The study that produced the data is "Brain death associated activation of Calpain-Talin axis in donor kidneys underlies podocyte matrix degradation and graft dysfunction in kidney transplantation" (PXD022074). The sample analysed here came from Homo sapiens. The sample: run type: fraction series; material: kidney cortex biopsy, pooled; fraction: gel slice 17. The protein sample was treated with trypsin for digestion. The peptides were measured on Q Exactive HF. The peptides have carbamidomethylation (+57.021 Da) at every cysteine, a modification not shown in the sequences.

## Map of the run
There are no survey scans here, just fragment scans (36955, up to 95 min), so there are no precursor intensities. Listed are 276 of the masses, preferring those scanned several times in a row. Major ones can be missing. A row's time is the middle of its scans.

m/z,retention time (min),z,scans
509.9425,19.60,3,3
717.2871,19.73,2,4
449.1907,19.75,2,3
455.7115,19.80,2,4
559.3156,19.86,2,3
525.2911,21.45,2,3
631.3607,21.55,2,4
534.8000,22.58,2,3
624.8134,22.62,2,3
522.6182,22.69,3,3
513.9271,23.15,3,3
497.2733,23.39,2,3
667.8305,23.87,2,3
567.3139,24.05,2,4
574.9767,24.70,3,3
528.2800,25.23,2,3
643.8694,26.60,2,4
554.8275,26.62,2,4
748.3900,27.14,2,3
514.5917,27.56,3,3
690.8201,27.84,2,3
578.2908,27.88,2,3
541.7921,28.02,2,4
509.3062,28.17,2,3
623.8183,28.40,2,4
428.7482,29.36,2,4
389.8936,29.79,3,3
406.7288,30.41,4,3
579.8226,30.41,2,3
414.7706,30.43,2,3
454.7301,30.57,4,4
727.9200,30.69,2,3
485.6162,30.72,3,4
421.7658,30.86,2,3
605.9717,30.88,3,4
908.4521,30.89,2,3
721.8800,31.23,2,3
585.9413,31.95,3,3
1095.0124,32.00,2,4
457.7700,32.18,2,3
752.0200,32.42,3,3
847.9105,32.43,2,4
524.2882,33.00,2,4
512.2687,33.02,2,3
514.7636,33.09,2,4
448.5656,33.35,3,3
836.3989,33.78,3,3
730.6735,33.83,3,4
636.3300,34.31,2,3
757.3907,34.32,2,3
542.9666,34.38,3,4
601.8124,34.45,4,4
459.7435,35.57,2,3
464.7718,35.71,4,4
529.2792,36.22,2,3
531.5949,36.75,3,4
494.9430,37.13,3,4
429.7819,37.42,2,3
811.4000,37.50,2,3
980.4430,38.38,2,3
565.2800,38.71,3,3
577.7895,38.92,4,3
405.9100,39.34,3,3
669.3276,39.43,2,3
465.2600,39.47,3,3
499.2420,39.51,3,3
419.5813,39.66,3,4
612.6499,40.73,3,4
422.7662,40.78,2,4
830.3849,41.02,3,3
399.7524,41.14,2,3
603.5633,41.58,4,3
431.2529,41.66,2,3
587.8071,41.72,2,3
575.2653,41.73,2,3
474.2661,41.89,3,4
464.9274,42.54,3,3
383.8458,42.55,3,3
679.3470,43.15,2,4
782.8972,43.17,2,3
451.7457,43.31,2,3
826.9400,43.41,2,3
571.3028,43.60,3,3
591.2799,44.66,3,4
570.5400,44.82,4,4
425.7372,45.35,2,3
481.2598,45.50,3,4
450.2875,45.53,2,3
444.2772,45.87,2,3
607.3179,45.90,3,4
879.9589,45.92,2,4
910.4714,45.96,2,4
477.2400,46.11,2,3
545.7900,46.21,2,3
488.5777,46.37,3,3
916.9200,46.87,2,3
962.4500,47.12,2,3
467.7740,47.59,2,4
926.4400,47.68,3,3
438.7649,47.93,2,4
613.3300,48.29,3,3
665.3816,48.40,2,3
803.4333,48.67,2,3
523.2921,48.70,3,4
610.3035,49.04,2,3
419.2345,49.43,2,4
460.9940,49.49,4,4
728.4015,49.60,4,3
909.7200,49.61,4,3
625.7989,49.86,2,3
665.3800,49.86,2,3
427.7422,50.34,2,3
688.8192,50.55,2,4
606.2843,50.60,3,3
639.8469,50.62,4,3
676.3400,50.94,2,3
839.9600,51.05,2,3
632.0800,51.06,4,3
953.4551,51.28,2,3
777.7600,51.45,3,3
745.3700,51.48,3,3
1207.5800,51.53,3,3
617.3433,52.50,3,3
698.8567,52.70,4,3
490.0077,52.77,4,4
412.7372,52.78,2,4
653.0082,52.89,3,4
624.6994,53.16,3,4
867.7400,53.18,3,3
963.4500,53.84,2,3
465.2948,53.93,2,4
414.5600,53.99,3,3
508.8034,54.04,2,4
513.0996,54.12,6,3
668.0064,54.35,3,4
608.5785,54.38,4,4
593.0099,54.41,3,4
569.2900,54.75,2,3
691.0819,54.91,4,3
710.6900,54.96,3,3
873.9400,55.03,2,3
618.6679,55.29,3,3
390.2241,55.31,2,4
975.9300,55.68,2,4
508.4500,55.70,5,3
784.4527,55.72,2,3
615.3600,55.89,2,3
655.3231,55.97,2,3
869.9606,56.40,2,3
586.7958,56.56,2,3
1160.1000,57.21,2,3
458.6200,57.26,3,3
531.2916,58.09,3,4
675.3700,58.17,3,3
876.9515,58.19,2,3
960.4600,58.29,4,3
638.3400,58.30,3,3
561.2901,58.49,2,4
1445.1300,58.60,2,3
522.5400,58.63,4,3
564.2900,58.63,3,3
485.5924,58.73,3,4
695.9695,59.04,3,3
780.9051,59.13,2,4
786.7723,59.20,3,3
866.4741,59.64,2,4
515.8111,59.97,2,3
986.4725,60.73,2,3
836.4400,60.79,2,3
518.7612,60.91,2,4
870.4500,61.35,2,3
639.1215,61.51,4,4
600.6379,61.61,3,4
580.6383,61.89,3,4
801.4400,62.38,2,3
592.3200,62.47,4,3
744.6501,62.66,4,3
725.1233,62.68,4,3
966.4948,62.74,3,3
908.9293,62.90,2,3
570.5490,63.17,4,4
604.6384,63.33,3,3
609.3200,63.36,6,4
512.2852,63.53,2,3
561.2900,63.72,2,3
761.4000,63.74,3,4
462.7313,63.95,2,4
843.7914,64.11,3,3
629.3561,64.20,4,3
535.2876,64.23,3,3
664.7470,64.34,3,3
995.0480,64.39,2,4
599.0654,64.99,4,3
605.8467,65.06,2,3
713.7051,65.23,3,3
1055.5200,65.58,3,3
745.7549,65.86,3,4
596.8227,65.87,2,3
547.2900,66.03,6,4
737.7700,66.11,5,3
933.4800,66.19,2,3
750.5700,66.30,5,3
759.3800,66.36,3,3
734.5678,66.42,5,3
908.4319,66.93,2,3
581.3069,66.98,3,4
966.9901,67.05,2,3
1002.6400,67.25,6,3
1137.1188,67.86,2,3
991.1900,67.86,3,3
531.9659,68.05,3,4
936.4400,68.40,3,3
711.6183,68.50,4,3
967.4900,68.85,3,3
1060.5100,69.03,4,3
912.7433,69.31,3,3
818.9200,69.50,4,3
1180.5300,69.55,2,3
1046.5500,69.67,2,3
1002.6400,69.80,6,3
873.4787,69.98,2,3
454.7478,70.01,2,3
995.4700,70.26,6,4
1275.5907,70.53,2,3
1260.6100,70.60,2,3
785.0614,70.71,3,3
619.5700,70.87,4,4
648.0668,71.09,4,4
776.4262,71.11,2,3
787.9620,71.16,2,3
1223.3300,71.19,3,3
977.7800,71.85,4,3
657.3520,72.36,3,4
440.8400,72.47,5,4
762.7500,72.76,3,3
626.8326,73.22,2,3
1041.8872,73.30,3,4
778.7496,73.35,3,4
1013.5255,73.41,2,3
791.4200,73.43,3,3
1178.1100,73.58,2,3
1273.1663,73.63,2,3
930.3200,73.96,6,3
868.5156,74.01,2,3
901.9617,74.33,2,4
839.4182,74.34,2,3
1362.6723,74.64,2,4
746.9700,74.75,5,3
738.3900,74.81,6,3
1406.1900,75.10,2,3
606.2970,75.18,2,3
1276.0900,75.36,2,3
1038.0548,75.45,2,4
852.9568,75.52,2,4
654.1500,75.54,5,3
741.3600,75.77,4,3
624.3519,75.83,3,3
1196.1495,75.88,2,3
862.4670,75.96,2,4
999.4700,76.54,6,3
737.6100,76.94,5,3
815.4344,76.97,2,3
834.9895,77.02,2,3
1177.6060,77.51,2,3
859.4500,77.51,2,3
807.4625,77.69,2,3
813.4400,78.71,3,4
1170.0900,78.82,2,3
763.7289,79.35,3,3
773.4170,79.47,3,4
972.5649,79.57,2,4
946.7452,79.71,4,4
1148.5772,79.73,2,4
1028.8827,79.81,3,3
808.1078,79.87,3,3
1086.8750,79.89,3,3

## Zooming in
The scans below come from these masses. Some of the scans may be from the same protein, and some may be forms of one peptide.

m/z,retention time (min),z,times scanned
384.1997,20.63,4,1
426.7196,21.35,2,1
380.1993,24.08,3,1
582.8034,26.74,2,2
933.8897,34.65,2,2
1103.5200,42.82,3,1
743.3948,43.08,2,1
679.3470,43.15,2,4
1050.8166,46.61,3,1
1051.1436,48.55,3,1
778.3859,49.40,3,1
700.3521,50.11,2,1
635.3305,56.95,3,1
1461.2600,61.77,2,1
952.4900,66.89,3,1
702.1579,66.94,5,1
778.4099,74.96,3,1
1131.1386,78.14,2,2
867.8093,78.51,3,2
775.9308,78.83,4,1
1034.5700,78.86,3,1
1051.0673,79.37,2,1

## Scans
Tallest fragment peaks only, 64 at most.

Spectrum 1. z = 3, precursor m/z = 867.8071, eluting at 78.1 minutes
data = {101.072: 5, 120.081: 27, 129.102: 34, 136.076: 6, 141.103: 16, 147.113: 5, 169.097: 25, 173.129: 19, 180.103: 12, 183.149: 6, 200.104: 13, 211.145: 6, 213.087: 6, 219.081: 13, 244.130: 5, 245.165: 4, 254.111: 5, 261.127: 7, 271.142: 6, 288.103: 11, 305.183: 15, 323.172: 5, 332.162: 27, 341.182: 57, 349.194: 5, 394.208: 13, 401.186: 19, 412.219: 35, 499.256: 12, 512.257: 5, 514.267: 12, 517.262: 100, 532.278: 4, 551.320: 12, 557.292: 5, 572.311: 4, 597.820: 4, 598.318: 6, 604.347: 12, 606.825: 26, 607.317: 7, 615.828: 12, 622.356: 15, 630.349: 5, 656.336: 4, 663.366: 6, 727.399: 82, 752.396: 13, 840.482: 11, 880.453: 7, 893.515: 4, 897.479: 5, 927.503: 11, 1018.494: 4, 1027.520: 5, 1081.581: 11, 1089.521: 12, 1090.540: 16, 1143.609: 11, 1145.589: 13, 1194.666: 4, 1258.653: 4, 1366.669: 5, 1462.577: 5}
Suggested sequence: QAAQKLEQFVSILM(+15.99)ASIPLPDKAS - 99%
From: Purine nucleoside phosphorylase (PNP, P00491)
Peak assignments: 101.072 (a1), 120.081 (imm F), 183.149 (internal IP-CO), 200.104 (b2), 211.145 (internal IP), 213.087 (internal PD), 219.081 (internal M(+15.99)A), 244.130 (internal DK), 254.111 (b3-NH3), 261.127 (internal LM(+15.99)), 271.142 (b3), 305.183 (y3), 332.162 (internal LM(+15.99)A), 341.182 (internal PDK), 412.219 (internal PDKA), 499.256 (y5-H2O), 514.267 (b9-NH3^2), 517.262 (y5), 551.320 (internal PLPDK), 572.311 (b10^2), 606.825 (b11-H2O^2), 607.317 (b11-NH3^2), 615.828 (b11^2), 622.356 (internal PLPDKA), 630.349 (y6), 663.366 (b12-H2O^2), 727.399 (y7), 752.396 (b7-NH3), 840.482 (y8), 880.453 (b8-NH3), 897.479 (b8), 927.503 (y9), 1027.520 (b9-NH3), 1143.609 (b10), 1145.589 (y11), 1194.666 (y12-CH4SO)

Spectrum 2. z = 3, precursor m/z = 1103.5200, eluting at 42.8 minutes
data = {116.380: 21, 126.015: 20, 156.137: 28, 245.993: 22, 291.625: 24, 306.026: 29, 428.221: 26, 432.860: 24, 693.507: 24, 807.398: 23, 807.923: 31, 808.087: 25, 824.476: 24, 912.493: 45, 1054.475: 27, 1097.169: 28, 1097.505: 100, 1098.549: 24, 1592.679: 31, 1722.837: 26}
Suggested sequence: RGVDVSQVAWQSKGDTPSSCCIINNSNGNR selected as M+2 - 55%
From: Ketohexokinase (KHK, P50053), if the peptide is right
Peak assignments: 428.221 (b4), 807.398 (b15^2), 1097.169 (precursor-NH3^3), 1097.505 (precursor-NH3^3 iso1), 1098.549 (b10), 1592.679 (y14)

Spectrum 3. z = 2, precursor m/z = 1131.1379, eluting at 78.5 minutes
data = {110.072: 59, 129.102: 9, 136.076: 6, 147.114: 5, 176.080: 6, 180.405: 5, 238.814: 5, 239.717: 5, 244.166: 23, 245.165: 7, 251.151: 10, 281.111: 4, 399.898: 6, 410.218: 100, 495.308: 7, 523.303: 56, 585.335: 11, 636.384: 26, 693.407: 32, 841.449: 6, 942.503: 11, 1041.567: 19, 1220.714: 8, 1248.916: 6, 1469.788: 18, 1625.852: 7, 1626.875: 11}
Suggested sequence: (+26.02)-VFHLLGVDTLVVTNAAGGLNPK - 90%
From: Purine nucleoside phosphorylase (PNP, P00491)
Peak assignments: 110.072 (imm H), 129.102 (y1-H2O), 147.114 (y1), 244.166 (y2), 245.165 (a2), 251.151 (internal HL), 410.218 (b3), 495.308 (a4), 523.303 (b4), 585.335 (y6), 636.384 (b5), 693.407 (b6), 841.449 (y9), 942.503 (y10), 1041.567 (y11), 1220.714 (b11), 1469.788 (y15)

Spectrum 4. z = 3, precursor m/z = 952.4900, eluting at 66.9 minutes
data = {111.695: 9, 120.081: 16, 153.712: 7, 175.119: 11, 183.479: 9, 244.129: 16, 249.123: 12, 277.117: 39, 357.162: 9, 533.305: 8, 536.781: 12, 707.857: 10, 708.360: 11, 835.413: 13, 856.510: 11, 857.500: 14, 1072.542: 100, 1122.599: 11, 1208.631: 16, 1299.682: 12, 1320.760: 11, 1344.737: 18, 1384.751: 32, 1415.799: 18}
Suggested sequence: FEVGDIM(+15.99)LIRDHINLPGFSGQNPLR selected as M+1 - 60%
From: Purine nucleoside phosphorylase (PNP, P00491), if the peptide is right
Peak assignments: 120.081 (imm F), 175.119 (y1), 249.123 (a2), 277.117 (b2), 536.781 (y10^2), 835.413 (b14^2), 1072.542 (y10), 1299.682 (y12)

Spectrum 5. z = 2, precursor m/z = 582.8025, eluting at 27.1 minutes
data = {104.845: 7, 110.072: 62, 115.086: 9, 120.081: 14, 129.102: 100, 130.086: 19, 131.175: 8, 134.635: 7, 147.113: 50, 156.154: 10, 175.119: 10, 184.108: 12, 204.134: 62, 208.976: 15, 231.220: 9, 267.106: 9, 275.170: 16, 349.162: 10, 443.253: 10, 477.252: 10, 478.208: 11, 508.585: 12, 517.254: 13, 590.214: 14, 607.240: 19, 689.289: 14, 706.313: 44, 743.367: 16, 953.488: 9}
Suggested sequence: (+26.02)-ANHEEVLAAGK - 90%
From: Purine nucleoside phosphorylase (PNP, P00491)
Peak assignments: 110.072 (imm H), 129.102 (y1-H2O), 130.086 (y1-NH3), 147.113 (y1), 184.108 (a2), 204.134 (y2), 267.106 (internal HE), 275.170 (y3), 349.162 (b3), 477.252 (y9^2), 478.208 (b4), 590.214 (b5-NH3), 607.240 (b5), 689.289 (b6-NH3), 706.313 (b6), 953.488 (y9)

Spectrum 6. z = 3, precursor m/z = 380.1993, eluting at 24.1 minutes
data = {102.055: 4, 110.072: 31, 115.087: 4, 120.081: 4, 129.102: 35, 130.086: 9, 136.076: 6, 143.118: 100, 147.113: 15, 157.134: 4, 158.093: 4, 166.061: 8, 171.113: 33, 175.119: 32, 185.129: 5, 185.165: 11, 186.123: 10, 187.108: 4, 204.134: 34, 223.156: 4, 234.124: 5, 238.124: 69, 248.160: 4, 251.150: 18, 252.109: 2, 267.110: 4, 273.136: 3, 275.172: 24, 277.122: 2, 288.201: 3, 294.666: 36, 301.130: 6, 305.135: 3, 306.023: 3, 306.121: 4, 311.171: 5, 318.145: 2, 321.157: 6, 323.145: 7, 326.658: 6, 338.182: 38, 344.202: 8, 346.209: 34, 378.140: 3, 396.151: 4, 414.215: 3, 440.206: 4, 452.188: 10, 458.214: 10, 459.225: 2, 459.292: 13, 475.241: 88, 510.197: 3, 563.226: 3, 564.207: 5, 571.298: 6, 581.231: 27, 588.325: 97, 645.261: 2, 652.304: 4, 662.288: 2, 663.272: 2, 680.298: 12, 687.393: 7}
Against scan 5, this peptide measures about 26.01 Da lighter. Shared peaks include that scan's y1, y2 and y3. Moved by the same mass: scan 5's b3 to 323.145, b4 to 452.188, b5 to 581.231, b6 to 680.298.
Suggested sequence: ANHEEVLAAGK - 99%
From: Purine nucleoside phosphorylase (PNP, P00491)
Peak assignments: 102.055 (imm E), 110.072 (imm H), 129.102 (y1-H2O), 130.086 (y1-NH3), 147.113 (y1), 158.093 (a2), 186.123 (y2-H2O), 187.108 (y2-NH3), 204.134 (y2), 275.172 (y3), 305.135 (b3-H2O), 306.121 (b3-NH3), 323.145 (b3), 344.202 (y7^2), 346.209 (y4), 378.140 (internal HEE-H2O), 396.151 (internal HEE), 452.188 (b4), 459.225 (b9-H2O^2), 459.292 (y5), 510.197 (internal NHEE), 563.226 (b5-H2O), 564.207 (b5-NH3), 581.231 (b5), 652.304 (a6), 662.288 (b6-H2O), 663.272 (b6-NH3), 680.298 (b6)

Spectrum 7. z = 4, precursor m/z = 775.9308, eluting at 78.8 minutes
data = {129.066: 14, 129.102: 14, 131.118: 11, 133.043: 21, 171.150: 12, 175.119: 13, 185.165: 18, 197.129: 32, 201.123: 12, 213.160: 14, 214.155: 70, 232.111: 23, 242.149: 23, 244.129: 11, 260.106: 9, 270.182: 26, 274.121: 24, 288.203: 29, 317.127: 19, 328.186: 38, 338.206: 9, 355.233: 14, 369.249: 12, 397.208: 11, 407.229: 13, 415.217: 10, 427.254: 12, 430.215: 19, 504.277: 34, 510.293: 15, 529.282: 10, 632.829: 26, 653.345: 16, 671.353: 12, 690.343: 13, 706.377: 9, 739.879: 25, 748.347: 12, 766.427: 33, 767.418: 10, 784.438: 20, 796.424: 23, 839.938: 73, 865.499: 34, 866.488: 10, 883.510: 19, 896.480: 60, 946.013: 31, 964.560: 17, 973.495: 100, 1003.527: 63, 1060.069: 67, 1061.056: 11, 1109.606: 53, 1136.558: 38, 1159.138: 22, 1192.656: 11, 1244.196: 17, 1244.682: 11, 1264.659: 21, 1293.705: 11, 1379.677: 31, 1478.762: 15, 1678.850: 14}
Suggested sequence: QILCVGLVVLDVISLVDKYPKEDSEIR - 99%
From: Ketohexokinase (KHK, P50053)
Peak assignments: 133.043 (imm C(cam)), 175.119 (y1), 185.165 (internal LV-CO), 201.123 (internal IS), 213.160 (internal LV), 214.155 (a2), 232.111 (internal CV-CO), 242.149 (b2), 244.129 (y4-NH3^2), 260.106 (internal CV), 270.182 (internal VGL), 274.121 (internal LC), 288.203 (y2), 317.127 (internal CVG), 328.186 (internal VLD), 338.206 (b3-NH3), 355.233 (b3), 369.249 (internal VGLV), 415.217 (internal DVIS), 427.254 (internal VVLD), 430.215 (y7-NH3^2), 504.277 (y4), 632.829 (y10^2), 653.345 (b6-H2O), 671.353 (b6), 690.343 (y11^2), 739.879 (y12^2), 748.347 (y6), 766.427 (b7-H2O), 767.418 (b7-NH3), 784.438 (b7), 796.424 (y13^2), 839.938 (y14^2), 865.499 (b8-H2O), 866.488 (b23^3), 883.510 (b8), 896.480 (y15^2), 946.013 (y16^2), 964.560 (b9-H2O), 973.495 (y8), 1003.527 (y17^2), 1060.069 (y18^2), 1109.606 (y19^2), 1136.558 (y9), 1159.138 (y20^2), 1244.196 (y22^2), 1264.659 (y10), 1379.677 (y11), 1478.762 (y12), 1678.850 (y14)

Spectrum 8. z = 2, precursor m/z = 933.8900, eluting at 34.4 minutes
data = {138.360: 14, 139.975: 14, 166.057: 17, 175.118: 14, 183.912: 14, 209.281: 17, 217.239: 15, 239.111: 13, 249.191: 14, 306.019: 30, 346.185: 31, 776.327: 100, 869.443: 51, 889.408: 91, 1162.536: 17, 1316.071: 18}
Suggested sequence: GDTPSSCCIINNSN(+0.98)GNR - 80%
From: Ketohexokinase (KHK, P50053), if the peptide is right
Peak assignments: 175.118 (y1), 346.185 (y3), 776.327 (y7), 889.408 (y8), 1162.536 (y10)

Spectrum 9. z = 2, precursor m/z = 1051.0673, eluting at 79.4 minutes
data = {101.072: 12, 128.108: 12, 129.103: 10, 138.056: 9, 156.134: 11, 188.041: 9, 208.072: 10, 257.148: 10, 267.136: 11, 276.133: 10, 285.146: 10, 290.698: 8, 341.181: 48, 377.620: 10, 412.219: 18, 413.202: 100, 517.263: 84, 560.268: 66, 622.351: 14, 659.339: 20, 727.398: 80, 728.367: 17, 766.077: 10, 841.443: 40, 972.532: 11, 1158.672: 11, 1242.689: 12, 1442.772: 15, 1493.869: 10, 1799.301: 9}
Suggested sequence: (+42.01)-LEQFVSILMASIPLPDKAS - 40%
From: Purine nucleoside phosphorylase (PNP, P00491), if the peptide is right
Peak assignments: 101.072 (imm Q), 128.108 (a1), 257.148 (a2), 267.136 (b2-H2O), 276.133 (internal QF), 285.146 (b2), 341.181 (internal PDK), 412.219 (internal PDKA), 413.202 (b3), 517.263 (y5), 560.268 (b4), 622.351 (internal PLPDKA), 659.339 (b5), 727.398 (y7), 728.367 (b6-H2O), 841.443 (b7-H2O), 972.532 (b8), 1242.689 (y12), 1442.772 (y14)

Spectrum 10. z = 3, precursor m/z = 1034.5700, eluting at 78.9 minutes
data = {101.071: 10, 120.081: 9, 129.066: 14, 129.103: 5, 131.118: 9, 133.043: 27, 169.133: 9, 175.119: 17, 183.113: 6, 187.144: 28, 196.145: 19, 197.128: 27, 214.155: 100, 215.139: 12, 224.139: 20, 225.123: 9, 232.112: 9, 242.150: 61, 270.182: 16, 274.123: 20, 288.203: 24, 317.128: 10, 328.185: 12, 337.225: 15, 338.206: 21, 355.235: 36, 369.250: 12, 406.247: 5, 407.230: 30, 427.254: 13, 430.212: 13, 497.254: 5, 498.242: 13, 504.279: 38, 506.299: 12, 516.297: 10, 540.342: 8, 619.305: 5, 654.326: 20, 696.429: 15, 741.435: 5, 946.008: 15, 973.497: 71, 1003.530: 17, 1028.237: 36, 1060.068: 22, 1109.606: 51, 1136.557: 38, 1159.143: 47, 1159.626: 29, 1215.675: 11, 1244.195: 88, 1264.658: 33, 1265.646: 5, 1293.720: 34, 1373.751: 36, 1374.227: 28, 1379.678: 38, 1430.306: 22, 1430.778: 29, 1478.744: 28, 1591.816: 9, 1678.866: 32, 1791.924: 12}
Suggested sequence: QILCVGLVVLDVISLVDKYPKEDSEIR selected as M+1 - 99%
From: Ketohexokinase (KHK, P50053)
Peak assignments: 101.071 (a1), 133.043 (imm C(cam)), 175.119 (y1), 214.155 (a2), 224.139 (b2-H2O), 225.123 (b2-NH3), 242.150 (b2), 270.182 (internal VGL), 274.123 (internal LC), 288.203 (y2), 317.128 (internal CVG), 328.185 (internal VLD), 337.225 (b3-H2O), 338.206 (b3-NH3), 355.235 (b3), 369.250 (internal VGLV), 427.254 (internal VVLD), 430.212 (y7-NH3^2), 497.254 (b4-H2O), 498.242 (b4-NH3), 504.279 (y4), 619.305 (y5), 654.326 (b6-NH3), 946.008 (y16^2), 973.497 (y8), 1003.530 (y17^2), 1028.237 (precursor-H2O^3), 1060.068 (y18^2), 1109.606 (y19^2), 1136.557 (y9), 1159.143 (y20^2), 1215.675 (y21^2), 1244.195 (y22^2), 1264.658 (y10), 1293.720 (y23^2), 1373.751 (y24^2), 1379.678 (y11), 1430.306 (y25^2), 1478.744 (y12), 1591.816 (y13), 1678.866 (y14), 1791.924 (y15)

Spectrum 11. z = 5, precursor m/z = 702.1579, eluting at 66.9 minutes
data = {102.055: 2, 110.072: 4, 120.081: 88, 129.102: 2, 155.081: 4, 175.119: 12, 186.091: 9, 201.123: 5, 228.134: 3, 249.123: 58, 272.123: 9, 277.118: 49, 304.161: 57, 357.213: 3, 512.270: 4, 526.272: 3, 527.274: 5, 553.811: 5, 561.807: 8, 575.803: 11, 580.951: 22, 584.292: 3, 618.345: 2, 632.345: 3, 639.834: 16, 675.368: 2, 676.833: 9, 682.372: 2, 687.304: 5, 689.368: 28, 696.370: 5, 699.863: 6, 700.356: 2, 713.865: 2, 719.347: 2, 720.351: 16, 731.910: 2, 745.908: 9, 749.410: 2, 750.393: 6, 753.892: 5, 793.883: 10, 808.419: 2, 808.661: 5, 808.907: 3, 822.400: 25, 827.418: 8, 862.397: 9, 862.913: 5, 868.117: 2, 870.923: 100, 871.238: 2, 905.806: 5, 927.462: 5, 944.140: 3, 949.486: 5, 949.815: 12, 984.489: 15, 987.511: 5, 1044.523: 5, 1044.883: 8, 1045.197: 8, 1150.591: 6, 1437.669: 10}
Suggested sequence: FEVGDIMLIRDHINLPGFSGQNPLRGPNDER - 99%
From: Purine nucleoside phosphorylase (PNP, P00491)
Peak assignments: 102.055 (imm E), 110.072 (imm H), 120.081 (imm F), 155.081 (internal PG), 175.119 (y1), 228.134 (internal IN), 249.123 (a2), 272.123 (internal VGD), 277.118 (b2), 304.161 (y2), 527.274 (y9^2), 580.951 (y16^3), 584.292 (y10^2), 676.833 (y12^2), 687.304 (y6), 713.865 (b12^2), 720.351 (y13^2), 793.883 (y14^2), 822.400 (y15^2), 827.418 (b14^2), 862.397 (y16-NH3^2), 868.117 (y23^3), 870.923 (y16^2), 905.806 (y24^3), 927.462 (y17^2), 949.486 (y25^3), 949.815 (y25^3 iso1), 984.489 (y18^2), 1044.523 (y28^3)

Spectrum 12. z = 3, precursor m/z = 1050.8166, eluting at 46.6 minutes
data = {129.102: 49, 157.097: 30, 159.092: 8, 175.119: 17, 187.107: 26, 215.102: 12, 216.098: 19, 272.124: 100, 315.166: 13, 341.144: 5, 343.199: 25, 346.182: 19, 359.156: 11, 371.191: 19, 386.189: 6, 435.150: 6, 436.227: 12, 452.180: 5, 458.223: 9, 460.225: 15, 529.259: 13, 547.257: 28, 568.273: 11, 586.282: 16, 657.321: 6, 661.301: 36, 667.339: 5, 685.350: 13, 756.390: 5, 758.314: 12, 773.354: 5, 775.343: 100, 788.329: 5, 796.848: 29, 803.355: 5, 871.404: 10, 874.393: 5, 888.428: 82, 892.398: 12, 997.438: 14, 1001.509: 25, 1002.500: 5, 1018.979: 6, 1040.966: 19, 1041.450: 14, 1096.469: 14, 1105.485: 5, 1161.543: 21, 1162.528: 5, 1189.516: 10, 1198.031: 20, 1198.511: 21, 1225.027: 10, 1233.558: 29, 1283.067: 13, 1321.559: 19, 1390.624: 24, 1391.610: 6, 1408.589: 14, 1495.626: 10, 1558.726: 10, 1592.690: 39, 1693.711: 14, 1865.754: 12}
Suggested sequence: GVDVSQVAWQSKGDTPSSCCIINNSNGNR - 99%
From: Ketohexokinase (KHK, P50053)
Peak assignments: 129.102 (a2), 157.097 (b2), 159.092 (imm W), 175.119 (y1), 187.107 (internal VS), 215.102 (internal VD), 216.098 (internal SQ), 272.124 (b3), 315.166 (internal VSQ), 343.199 (a4), 346.182 (y3), 371.191 (b4), 458.223 (b5), 460.225 (y4), 547.257 (y5), 568.273 (b6-H2O), 586.282 (b6), 661.301 (y6), 667.339 (b7-H2O), 685.350 (b7), 756.390 (b8), 758.314 (y7-NH3), 775.343 (y7), 788.329 (y14-NH3^2), 796.848 (y14^2), 871.404 (y8-NH3), 888.428 (y8), 997.438 (y18^2), 1001.509 (y9), 1040.966 (y19^2), 1096.469 (y20-NH3^2), 1161.543 (y10), 1189.516 (y21-NH3^2), 1198.031 (y21^2), 1225.027 (y22-NH3^2), 1233.558 (y22^2), 1283.067 (y23^2), 1321.559 (y11), 1390.624 (y25^2), 1408.589 (y12), 1495.626 (y13), 1558.726 (b15), 1592.690 (y14), 1693.711 (y15), 1865.754 (y17)

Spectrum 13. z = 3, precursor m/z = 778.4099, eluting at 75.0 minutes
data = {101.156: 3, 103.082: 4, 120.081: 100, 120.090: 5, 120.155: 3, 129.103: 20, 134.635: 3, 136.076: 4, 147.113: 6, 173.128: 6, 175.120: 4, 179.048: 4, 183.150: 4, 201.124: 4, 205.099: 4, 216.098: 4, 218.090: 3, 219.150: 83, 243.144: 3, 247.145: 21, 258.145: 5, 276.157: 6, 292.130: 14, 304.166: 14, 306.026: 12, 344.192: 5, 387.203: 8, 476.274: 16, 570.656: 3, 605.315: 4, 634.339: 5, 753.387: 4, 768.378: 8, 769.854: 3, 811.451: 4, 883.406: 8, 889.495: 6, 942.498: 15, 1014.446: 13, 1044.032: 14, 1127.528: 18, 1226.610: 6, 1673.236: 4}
Suggested sequence: VFGFSLITNKVIMDYESLEK - 99%
From: Purine nucleoside phosphorylase (PNP, P00491)
Peak assignments: 120.081 (imm F), 129.103 (y1-H2O), 136.076 (imm Y), 147.113 (y1), 173.128 (internal SL-CO), 201.124 (internal SL), 205.099 (internal FG), 216.098 (internal TN), 219.150 (a2), 243.144 (internal NK), 247.145 (b2), 258.145 (y2-H2O), 276.157 (y2), 292.130 (internal GFS), 304.166 (b3), 344.192 (internal TNK), 476.274 (y4), 605.315 (y5), 768.378 (y6), 883.406 (y7), 1014.446 (y8), 1044.032 (y18^2), 1127.528 (y9), 1226.610 (y10)

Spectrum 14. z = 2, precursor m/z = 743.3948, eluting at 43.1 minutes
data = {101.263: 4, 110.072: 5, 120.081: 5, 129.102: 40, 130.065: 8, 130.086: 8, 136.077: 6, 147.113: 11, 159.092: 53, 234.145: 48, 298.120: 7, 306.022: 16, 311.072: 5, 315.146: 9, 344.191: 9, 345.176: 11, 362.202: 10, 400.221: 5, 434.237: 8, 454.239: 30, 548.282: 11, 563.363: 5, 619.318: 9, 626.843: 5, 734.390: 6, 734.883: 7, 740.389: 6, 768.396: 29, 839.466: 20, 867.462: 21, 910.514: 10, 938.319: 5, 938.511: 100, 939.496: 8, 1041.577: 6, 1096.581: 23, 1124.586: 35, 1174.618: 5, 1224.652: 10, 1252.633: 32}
Suggested sequence: (+26.02)-RGVDVSQVAWQSK - 65%
From: Ketohexokinase (KHK, P50053), if the peptide is right
Peak assignments: 129.102 (y1-H2O), 130.086 (y1-NH3), 147.113 (y1), 159.092 (imm W), 234.145 (y2), 315.146 (internal WQ), 344.191 (y3-H2O), 345.176 (y3-NH3), 362.202 (y3), 434.237 (b8^2), 454.239 (b4), 548.282 (y4), 619.318 (y5), 734.390 (precursor-H2O^2), 734.883 (precursor-NH3^2), 768.396 (b7), 839.466 (a8), 867.462 (b8), 910.514 (a9), 938.511 (b9), 1096.581 (a10), 1124.586 (b10), 1224.652 (a11), 1252.633 (b11)

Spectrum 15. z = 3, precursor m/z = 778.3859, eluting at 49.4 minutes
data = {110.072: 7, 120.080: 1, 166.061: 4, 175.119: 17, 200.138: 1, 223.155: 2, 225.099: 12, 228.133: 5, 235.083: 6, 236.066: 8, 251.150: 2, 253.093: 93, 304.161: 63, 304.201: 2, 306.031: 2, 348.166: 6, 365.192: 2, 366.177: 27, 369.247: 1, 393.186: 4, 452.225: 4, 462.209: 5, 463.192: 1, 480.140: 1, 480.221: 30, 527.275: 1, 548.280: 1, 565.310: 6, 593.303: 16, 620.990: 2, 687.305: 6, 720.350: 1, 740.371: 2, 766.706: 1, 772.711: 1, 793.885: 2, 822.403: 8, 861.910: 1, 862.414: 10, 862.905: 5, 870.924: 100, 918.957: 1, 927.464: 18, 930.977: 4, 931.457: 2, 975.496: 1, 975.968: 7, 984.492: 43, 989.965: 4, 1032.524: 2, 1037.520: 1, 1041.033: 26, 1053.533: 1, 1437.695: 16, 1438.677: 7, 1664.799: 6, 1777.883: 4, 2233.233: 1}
Compared with scan 11, this peptide measures about 1173.62 Da lighter. Recurring here: scan 11's y6, y9^2, y13^2, y14^2, y15^2, y16^2, y17^2 and y18^2.
Suggested sequence: DHINLPGFSGQNPLRGPNDER - 99%
From: Purine nucleoside phosphorylase (PNP, P00491)
Peak assignments: 110.072 (imm H), 120.080 (imm F), 175.119 (y1), 200.138 (internal IN-CO), 223.155 (internal HI-CO), 225.099 (a2), 228.133 (internal IN), 235.083 (b2-H2O), 251.150 (internal HI), 253.093 (b2), 304.161 (y2), 348.166 (b3-H2O), 365.192 (b7-H2O^2), 366.177 (b3), 452.225 (a4), 462.209 (b4-H2O), 463.192 (b4-NH3), 480.221 (b4), 527.275 (y9^2), 565.310 (a5), 593.303 (b5), 687.305 (y6), 720.350 (y13^2), 772.711 (precursor-NH3^3), 793.885 (y14^2), 822.403 (y15^2), 861.910 (y16-H2O^2), 862.414 (y16-NH3^2), 870.924 (y16^2), 918.957 (y17-NH3^2), 927.464 (y17^2), 975.968 (y18-NH3^2), 984.492 (y18^2), 1032.524 (y19-NH3^2), 1041.033 (y19^2), 1053.533 (y9)

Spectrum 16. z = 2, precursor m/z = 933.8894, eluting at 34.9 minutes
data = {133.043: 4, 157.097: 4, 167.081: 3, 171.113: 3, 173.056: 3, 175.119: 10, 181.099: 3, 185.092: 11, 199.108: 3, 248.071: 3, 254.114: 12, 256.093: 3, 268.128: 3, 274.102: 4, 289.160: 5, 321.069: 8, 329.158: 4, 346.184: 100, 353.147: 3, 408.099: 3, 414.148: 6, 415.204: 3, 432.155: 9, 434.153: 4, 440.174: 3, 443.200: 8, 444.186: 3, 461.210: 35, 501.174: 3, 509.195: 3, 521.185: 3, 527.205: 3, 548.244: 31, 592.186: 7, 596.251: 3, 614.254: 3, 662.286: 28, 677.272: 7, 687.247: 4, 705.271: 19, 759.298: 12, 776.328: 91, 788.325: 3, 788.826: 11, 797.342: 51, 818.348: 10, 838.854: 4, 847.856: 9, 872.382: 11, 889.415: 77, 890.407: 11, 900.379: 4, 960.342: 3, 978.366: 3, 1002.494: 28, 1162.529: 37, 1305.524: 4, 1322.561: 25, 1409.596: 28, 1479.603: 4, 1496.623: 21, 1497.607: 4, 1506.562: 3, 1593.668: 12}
Suggested sequence: GDTPSSCCIINNSN(+0.98)GNR - 99%
From: Ketohexokinase (KHK, P50053)
Peak assignments: 133.043 (imm C(cam)), 157.097 (internal PS-CO), 167.081 (internal PS-H2O), 171.113 (internal TP-CO), 173.056 (b2), 175.119 (y1), 181.099 (internal TP-H2O), 185.092 (internal PS), 199.108 (internal TP), 248.071 (internal SC), 256.093 (b3-H2O), 274.102 (b3), 289.160 (y2), 321.069 (internal CC), 329.158 (y3-NH3), 346.184 (y3), 353.147 (b4-H2O), 408.099 (internal SCC), 432.155 (internal PSSC), 434.153 (internal CCI), 440.174 (b5-H2O), 443.200 (y4-H2O), 444.186 (y4-NH3), 461.210 (y4), 521.185 (internal SCCI), 527.205 (b6-H2O), 548.244 (y5), 592.186 (internal PSSCC), 662.286 (y6), 687.247 (b7-H2O), 705.271 (internal PSSCCI), 759.298 (y7-NH3), 776.328 (y7), 788.826 (y14-NH3^2), 797.342 (y14^2), 838.854 (y15-H2O^2), 872.382 (y8-NH3), 889.415 (y8), 978.366 (b9), 1002.494 (y9), 1162.529 (y10), 1305.524 (y11-NH3), 1322.561 (y11), 1409.596 (y12), 1479.603 (y13-NH3), 1496.623 (y13), 1593.668 (y14)

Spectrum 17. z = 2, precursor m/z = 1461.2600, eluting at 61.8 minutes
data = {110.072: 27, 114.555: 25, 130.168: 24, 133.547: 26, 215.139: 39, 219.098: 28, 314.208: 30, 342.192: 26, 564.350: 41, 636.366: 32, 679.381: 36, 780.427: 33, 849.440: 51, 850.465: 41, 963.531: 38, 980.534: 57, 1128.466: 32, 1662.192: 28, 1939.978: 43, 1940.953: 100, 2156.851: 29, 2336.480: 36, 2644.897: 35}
Suggested sequence: TIVLHDTSLPDVSATDFEKVDLTQFK selected as M+2 - 90%
From: Ketohexokinase (KHK, P50053)
Peak assignments: 110.072 (imm H), 215.139 (b2), 314.208 (b3), 564.350 (b5), 636.366 (y5), 679.381 (b6), 780.427 (b7), 849.440 (b8-H2O), 850.465 (y7), 980.534 (b9), 1939.978 (y17)

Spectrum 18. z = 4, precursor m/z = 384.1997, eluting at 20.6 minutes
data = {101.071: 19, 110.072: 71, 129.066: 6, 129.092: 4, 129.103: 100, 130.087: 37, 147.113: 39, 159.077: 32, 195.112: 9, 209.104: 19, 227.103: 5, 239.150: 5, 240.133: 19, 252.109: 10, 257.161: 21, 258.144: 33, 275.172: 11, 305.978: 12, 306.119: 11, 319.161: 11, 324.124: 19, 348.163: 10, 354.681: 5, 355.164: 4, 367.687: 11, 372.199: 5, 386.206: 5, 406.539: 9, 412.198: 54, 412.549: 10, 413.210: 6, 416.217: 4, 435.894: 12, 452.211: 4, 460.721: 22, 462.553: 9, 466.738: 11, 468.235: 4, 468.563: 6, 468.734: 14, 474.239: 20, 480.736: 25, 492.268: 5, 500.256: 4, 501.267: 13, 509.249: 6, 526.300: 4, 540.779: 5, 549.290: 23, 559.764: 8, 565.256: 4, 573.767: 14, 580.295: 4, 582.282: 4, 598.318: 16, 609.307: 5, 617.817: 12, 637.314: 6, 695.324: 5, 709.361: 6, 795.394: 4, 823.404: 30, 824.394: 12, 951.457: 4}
Suggested sequence: IDAHNTRQPPEQK - 99%
From: Ketohexokinase (KHK, P50053)
Peak assignments: 101.071 (imm Q), 110.072 (imm H), 129.103 (y1-H2O), 130.087 (y1-NH3), 147.113 (y1), 257.161 (y2-H2O), 258.144 (y2-NH3), 275.172 (y2), 355.164 (internal PEQ), 372.199 (internal NTR), 386.206 (y3-H2O), 435.894 (y11^3), 452.211 (internal QPPE), 468.734 (b8^2), 474.239 (y12^3), 492.268 (y8^2), 500.256 (internal NTRQ), 501.267 (y4), 540.779 (y9-NH3^2), 549.290 (y9^2), 598.318 (y5), 609.307 (y10-NH3^2), 617.817 (y10^2)

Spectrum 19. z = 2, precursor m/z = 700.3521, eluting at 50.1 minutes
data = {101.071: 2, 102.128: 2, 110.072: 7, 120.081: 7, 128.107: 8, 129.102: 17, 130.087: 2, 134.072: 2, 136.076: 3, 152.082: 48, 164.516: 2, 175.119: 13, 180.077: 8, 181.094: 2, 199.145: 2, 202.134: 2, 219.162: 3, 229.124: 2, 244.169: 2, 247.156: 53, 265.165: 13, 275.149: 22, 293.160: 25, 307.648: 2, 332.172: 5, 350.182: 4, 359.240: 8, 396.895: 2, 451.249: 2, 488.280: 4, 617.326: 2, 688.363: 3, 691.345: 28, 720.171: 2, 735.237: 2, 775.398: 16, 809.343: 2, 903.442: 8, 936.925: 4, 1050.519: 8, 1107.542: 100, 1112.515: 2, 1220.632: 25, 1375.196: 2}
Suggested sequence: (+42.01)-HLGFQSAEEALR - 85%
From: Ketohexokinase (KHK, P50053)
Peak assignments: 101.071 (imm Q), 110.072 (imm H), 120.081 (imm F), 152.082 (a1), 175.119 (y1), 180.077 (b1), 265.165 (a2), 275.149 (b2-H2O), 293.160 (b2), 332.172 (b3-H2O), 350.182 (b3), 359.240 (y3), 488.280 (y4), 617.326 (y5), 688.363 (y6), 691.345 (precursor-H2O^2), 775.398 (y7), 903.442 (y8), 1050.519 (y9), 1107.542 (y10), 1112.515 (b10), 1220.632 (y11)

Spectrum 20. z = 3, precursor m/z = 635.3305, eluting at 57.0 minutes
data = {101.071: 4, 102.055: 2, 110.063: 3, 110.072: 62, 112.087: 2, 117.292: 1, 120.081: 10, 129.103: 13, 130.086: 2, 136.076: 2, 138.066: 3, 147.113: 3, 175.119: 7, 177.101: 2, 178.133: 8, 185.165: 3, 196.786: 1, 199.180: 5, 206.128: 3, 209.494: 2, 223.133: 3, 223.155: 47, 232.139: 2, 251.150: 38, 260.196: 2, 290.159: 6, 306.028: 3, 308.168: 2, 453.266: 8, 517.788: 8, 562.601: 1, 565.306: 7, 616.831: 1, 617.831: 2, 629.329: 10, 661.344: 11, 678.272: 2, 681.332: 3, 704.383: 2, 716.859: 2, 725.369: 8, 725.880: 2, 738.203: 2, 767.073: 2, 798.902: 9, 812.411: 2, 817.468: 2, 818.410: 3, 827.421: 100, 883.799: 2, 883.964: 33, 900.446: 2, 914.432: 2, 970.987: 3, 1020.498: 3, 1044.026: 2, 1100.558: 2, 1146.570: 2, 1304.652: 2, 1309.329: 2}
Suggested sequence: HLGFQSAEEALRGLYGR - 99%
From: Ketohexokinase (KHK, P50053)
Peak assignments: 101.071 (imm Q), 102.055 (imm E), 110.072 (imm H), 112.087 (imm R-NH3), 120.081 (imm F), 136.076 (imm Y), 175.119 (y1), 223.155 (a2), 232.139 (y2), 251.150 (b2), 290.159 (b3-H2O), 308.168 (b3), 453.266 (y8^2), 517.788 (y9^2), 565.306 (y5), 617.831 (y11^2), 629.329 (precursor-H2O^3), 661.344 (y12^2), 704.383 (y6-NH3), 716.859 (y13-NH3^2), 725.369 (y13^2), 798.902 (y14^2), 817.468 (y7-NH3), 818.410 (y15-H2O^2), 827.421 (y15^2), 883.964 (y16^2), 1146.570 (y10-NH3), 1304.652 (y12-NH3)

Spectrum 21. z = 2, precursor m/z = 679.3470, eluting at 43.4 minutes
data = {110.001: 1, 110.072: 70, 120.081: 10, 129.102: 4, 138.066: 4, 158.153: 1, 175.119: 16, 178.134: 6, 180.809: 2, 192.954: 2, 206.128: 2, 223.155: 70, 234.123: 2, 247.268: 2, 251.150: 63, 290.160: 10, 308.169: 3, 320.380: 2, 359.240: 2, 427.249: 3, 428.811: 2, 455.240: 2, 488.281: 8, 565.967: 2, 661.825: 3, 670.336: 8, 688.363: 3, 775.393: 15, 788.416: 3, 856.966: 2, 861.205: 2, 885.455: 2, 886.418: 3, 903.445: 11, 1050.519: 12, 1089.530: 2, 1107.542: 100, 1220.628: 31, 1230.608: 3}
Against scan 19, this peptide measures about 42.01 Da lighter. Shared peaks include scan 19's y3, y4, y6, y7, y8, y9, y10 and y11. Shifted by that mass: scan 19's b2 to 251.150, b3 to 308.169.
Suggested sequence: HLGFQSAEEALR - 99%
From: Ketohexokinase (KHK, P50053)
Peak assignments: 110.072 (imm H), 120.081 (imm F), 175.119 (y1), 223.155 (a2), 251.150 (b2), 290.160 (b3-H2O), 308.169 (b3), 359.240 (y3), 455.240 (b4), 488.281 (y4), 670.336 (b6), 688.363 (y6), 775.393 (y7), 886.418 (y8-NH3), 903.445 (y8), 1050.519 (y9), 1089.530 (y10-H2O), 1107.542 (y10), 1220.628 (y11)

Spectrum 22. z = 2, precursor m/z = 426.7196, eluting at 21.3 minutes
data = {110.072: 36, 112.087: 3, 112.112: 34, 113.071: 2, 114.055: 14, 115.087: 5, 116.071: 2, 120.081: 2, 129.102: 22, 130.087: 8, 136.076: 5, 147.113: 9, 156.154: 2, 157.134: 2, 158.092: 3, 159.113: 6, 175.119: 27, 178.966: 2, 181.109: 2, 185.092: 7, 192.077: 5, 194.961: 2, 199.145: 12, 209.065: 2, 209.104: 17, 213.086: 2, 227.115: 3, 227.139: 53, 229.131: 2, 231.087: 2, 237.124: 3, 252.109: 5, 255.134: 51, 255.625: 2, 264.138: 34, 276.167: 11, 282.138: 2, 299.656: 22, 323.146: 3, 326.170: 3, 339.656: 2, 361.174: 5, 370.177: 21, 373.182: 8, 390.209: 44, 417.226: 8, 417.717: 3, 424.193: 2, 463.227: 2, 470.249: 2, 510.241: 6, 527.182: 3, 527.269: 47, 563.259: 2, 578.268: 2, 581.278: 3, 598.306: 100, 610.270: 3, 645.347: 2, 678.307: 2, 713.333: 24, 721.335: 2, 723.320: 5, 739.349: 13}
Suggested sequence: (+26.02)-IDAHNTR - 25%
From: Ketohexokinase (KHK, P50053), if the peptide is right
Peak assignments: 110.072 (imm H), 112.087 (imm R-NH3), 112.112 (a1), 158.092 (y1-NH3), 175.119 (y1), 181.109 (internal AH-CO), 209.104 (internal AH), 227.139 (a2), 237.124 (b2-H2O), 252.109 (internal HN), 255.134 (b2), 255.625 (y4-NH3^2), 264.138 (y4^2), 276.167 (y2), 299.656 (y5^2), 323.146 (internal AHN), 326.170 (b3), 373.182 (y3-NH3), 390.209 (y3), 417.717 (precursor-H2O^2), 424.193 (internal AHNT), 463.227 (b4), 510.241 (y4-NH3), 527.269 (y4), 581.278 (y5-NH3), 598.306 (y5), 713.333 (y6)

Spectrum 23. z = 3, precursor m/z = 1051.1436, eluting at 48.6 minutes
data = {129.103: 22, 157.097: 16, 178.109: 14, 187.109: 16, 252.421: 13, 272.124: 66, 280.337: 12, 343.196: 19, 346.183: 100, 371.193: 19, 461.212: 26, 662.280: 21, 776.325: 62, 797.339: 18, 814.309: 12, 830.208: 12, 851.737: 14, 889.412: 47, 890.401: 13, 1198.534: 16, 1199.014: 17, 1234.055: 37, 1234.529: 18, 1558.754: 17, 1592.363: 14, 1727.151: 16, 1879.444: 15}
Compared with scan 12, the neutral mass is about 0.98 Da heavier. Recurring here: that scan's b2, b3, b4, b15 and y3. Moved by the same mass, divided by the ion's charge: scan 12's y4 to 461.212, y6 to 662.280, y7 to 776.325, y8 to 889.412, y14^2 to 797.339.
Suggested sequence: GVDVSQVAWQSKGDTPSSCCIINNSN(+0.98)GNR - 90%
From: Ketohexokinase (KHK, P50053)
Peak assignments: 129.103 (a2), 157.097 (b2), 187.109 (internal VS), 272.124 (b3), 343.196 (a4), 346.183 (y3), 371.193 (b4), 461.212 (y4), 662.280 (y6), 776.325 (y7), 797.339 (y14^2), 889.412 (y8), 1198.534 (y21^2), 1234.055 (y22^2), 1558.754 (b15)

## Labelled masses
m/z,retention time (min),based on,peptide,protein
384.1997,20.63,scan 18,IDAHNTRQPPEQK,KHK
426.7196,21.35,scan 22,(+26.02)-IDAHNTR (only a guess),"KHK, if the peptide is right"
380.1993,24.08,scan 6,ANHEEVLAAGK,PNP
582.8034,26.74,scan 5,(+26.02)-ANHEEVLAAGK,PNP
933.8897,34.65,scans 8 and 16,GDTPSSCCIINNSN(+0.98)GNR,KHK
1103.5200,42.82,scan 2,RGVDVSQVAWQSKGDTPSSCCIINNSNGNR selected as M+2 (uncertain),"KHK, if the peptide is right"
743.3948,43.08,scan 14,(+26.02)-RGVDVSQVAWQSK (uncertain),"KHK, if the peptide is right"
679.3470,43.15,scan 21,HLGFQSAEEALR,KHK
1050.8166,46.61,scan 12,GVDVSQVAWQSKGDTPSSCCIINNSNGNR,KHK
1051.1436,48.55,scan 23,GVDVSQVAWQSKGDTPSSCCIINNSN(+0.98)GNR,KHK
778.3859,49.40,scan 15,DHINLPGFSGQNPLRGPNDER,PNP
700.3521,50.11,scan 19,(+42.01)-HLGFQSAEEALR,KHK
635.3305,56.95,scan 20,HLGFQSAEEALRGLYGR,KHK
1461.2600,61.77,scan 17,TIVLHDTSLPDVSATDFEKVDLTQFK selected as M+2,KHK
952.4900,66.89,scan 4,FEVGDIM(+15.99)LIRDHINLPGFSGQNPLR selected as M+1 (uncertain),"PNP, if the peptide is right"
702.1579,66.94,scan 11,FEVGDIMLIRDHINLPGFSGQNPLRGPNDER,PNP
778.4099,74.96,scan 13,VFGFSLITNKVIMDYESLEK,PNP
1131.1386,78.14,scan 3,(+26.02)-VFHLLGVDTLVVTNAAGGLNPK,PNP
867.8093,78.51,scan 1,QAAQKLEQFVSILM(+15.99)ASIPLPDKAS,PNP
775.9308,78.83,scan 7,QILCVGLVVLDVISLVDKYPKEDSEIR,KHK
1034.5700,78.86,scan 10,QILCVGLVVLDVISLVDKYPKEDSEIR selected as M+1,KHK
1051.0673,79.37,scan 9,(+42.01)-LEQFVSILMASIPLPDKAS (only a guess),"PNP, if the peptide is right"

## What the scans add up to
- Scans 1, 3, 5, 6, 11, 13 and 15: 6 peptides of Purine nucleoside phosphorylase (PNP, P00491). These scans cover residues 102-154 and 235-289 of its 289 residues. Scans 4 and 9 may belong here too.
- Scans 7, 10, 12, 16, 17, 18, 19, 20, 21 and 23: 7 peptides of Ketohexokinase (KHK, P50053). These scans cover residues 5-31, 80-134, 153-165 and 198-214 of its 298 residues. Scans 2, 8, 14 and 22 may belong here too.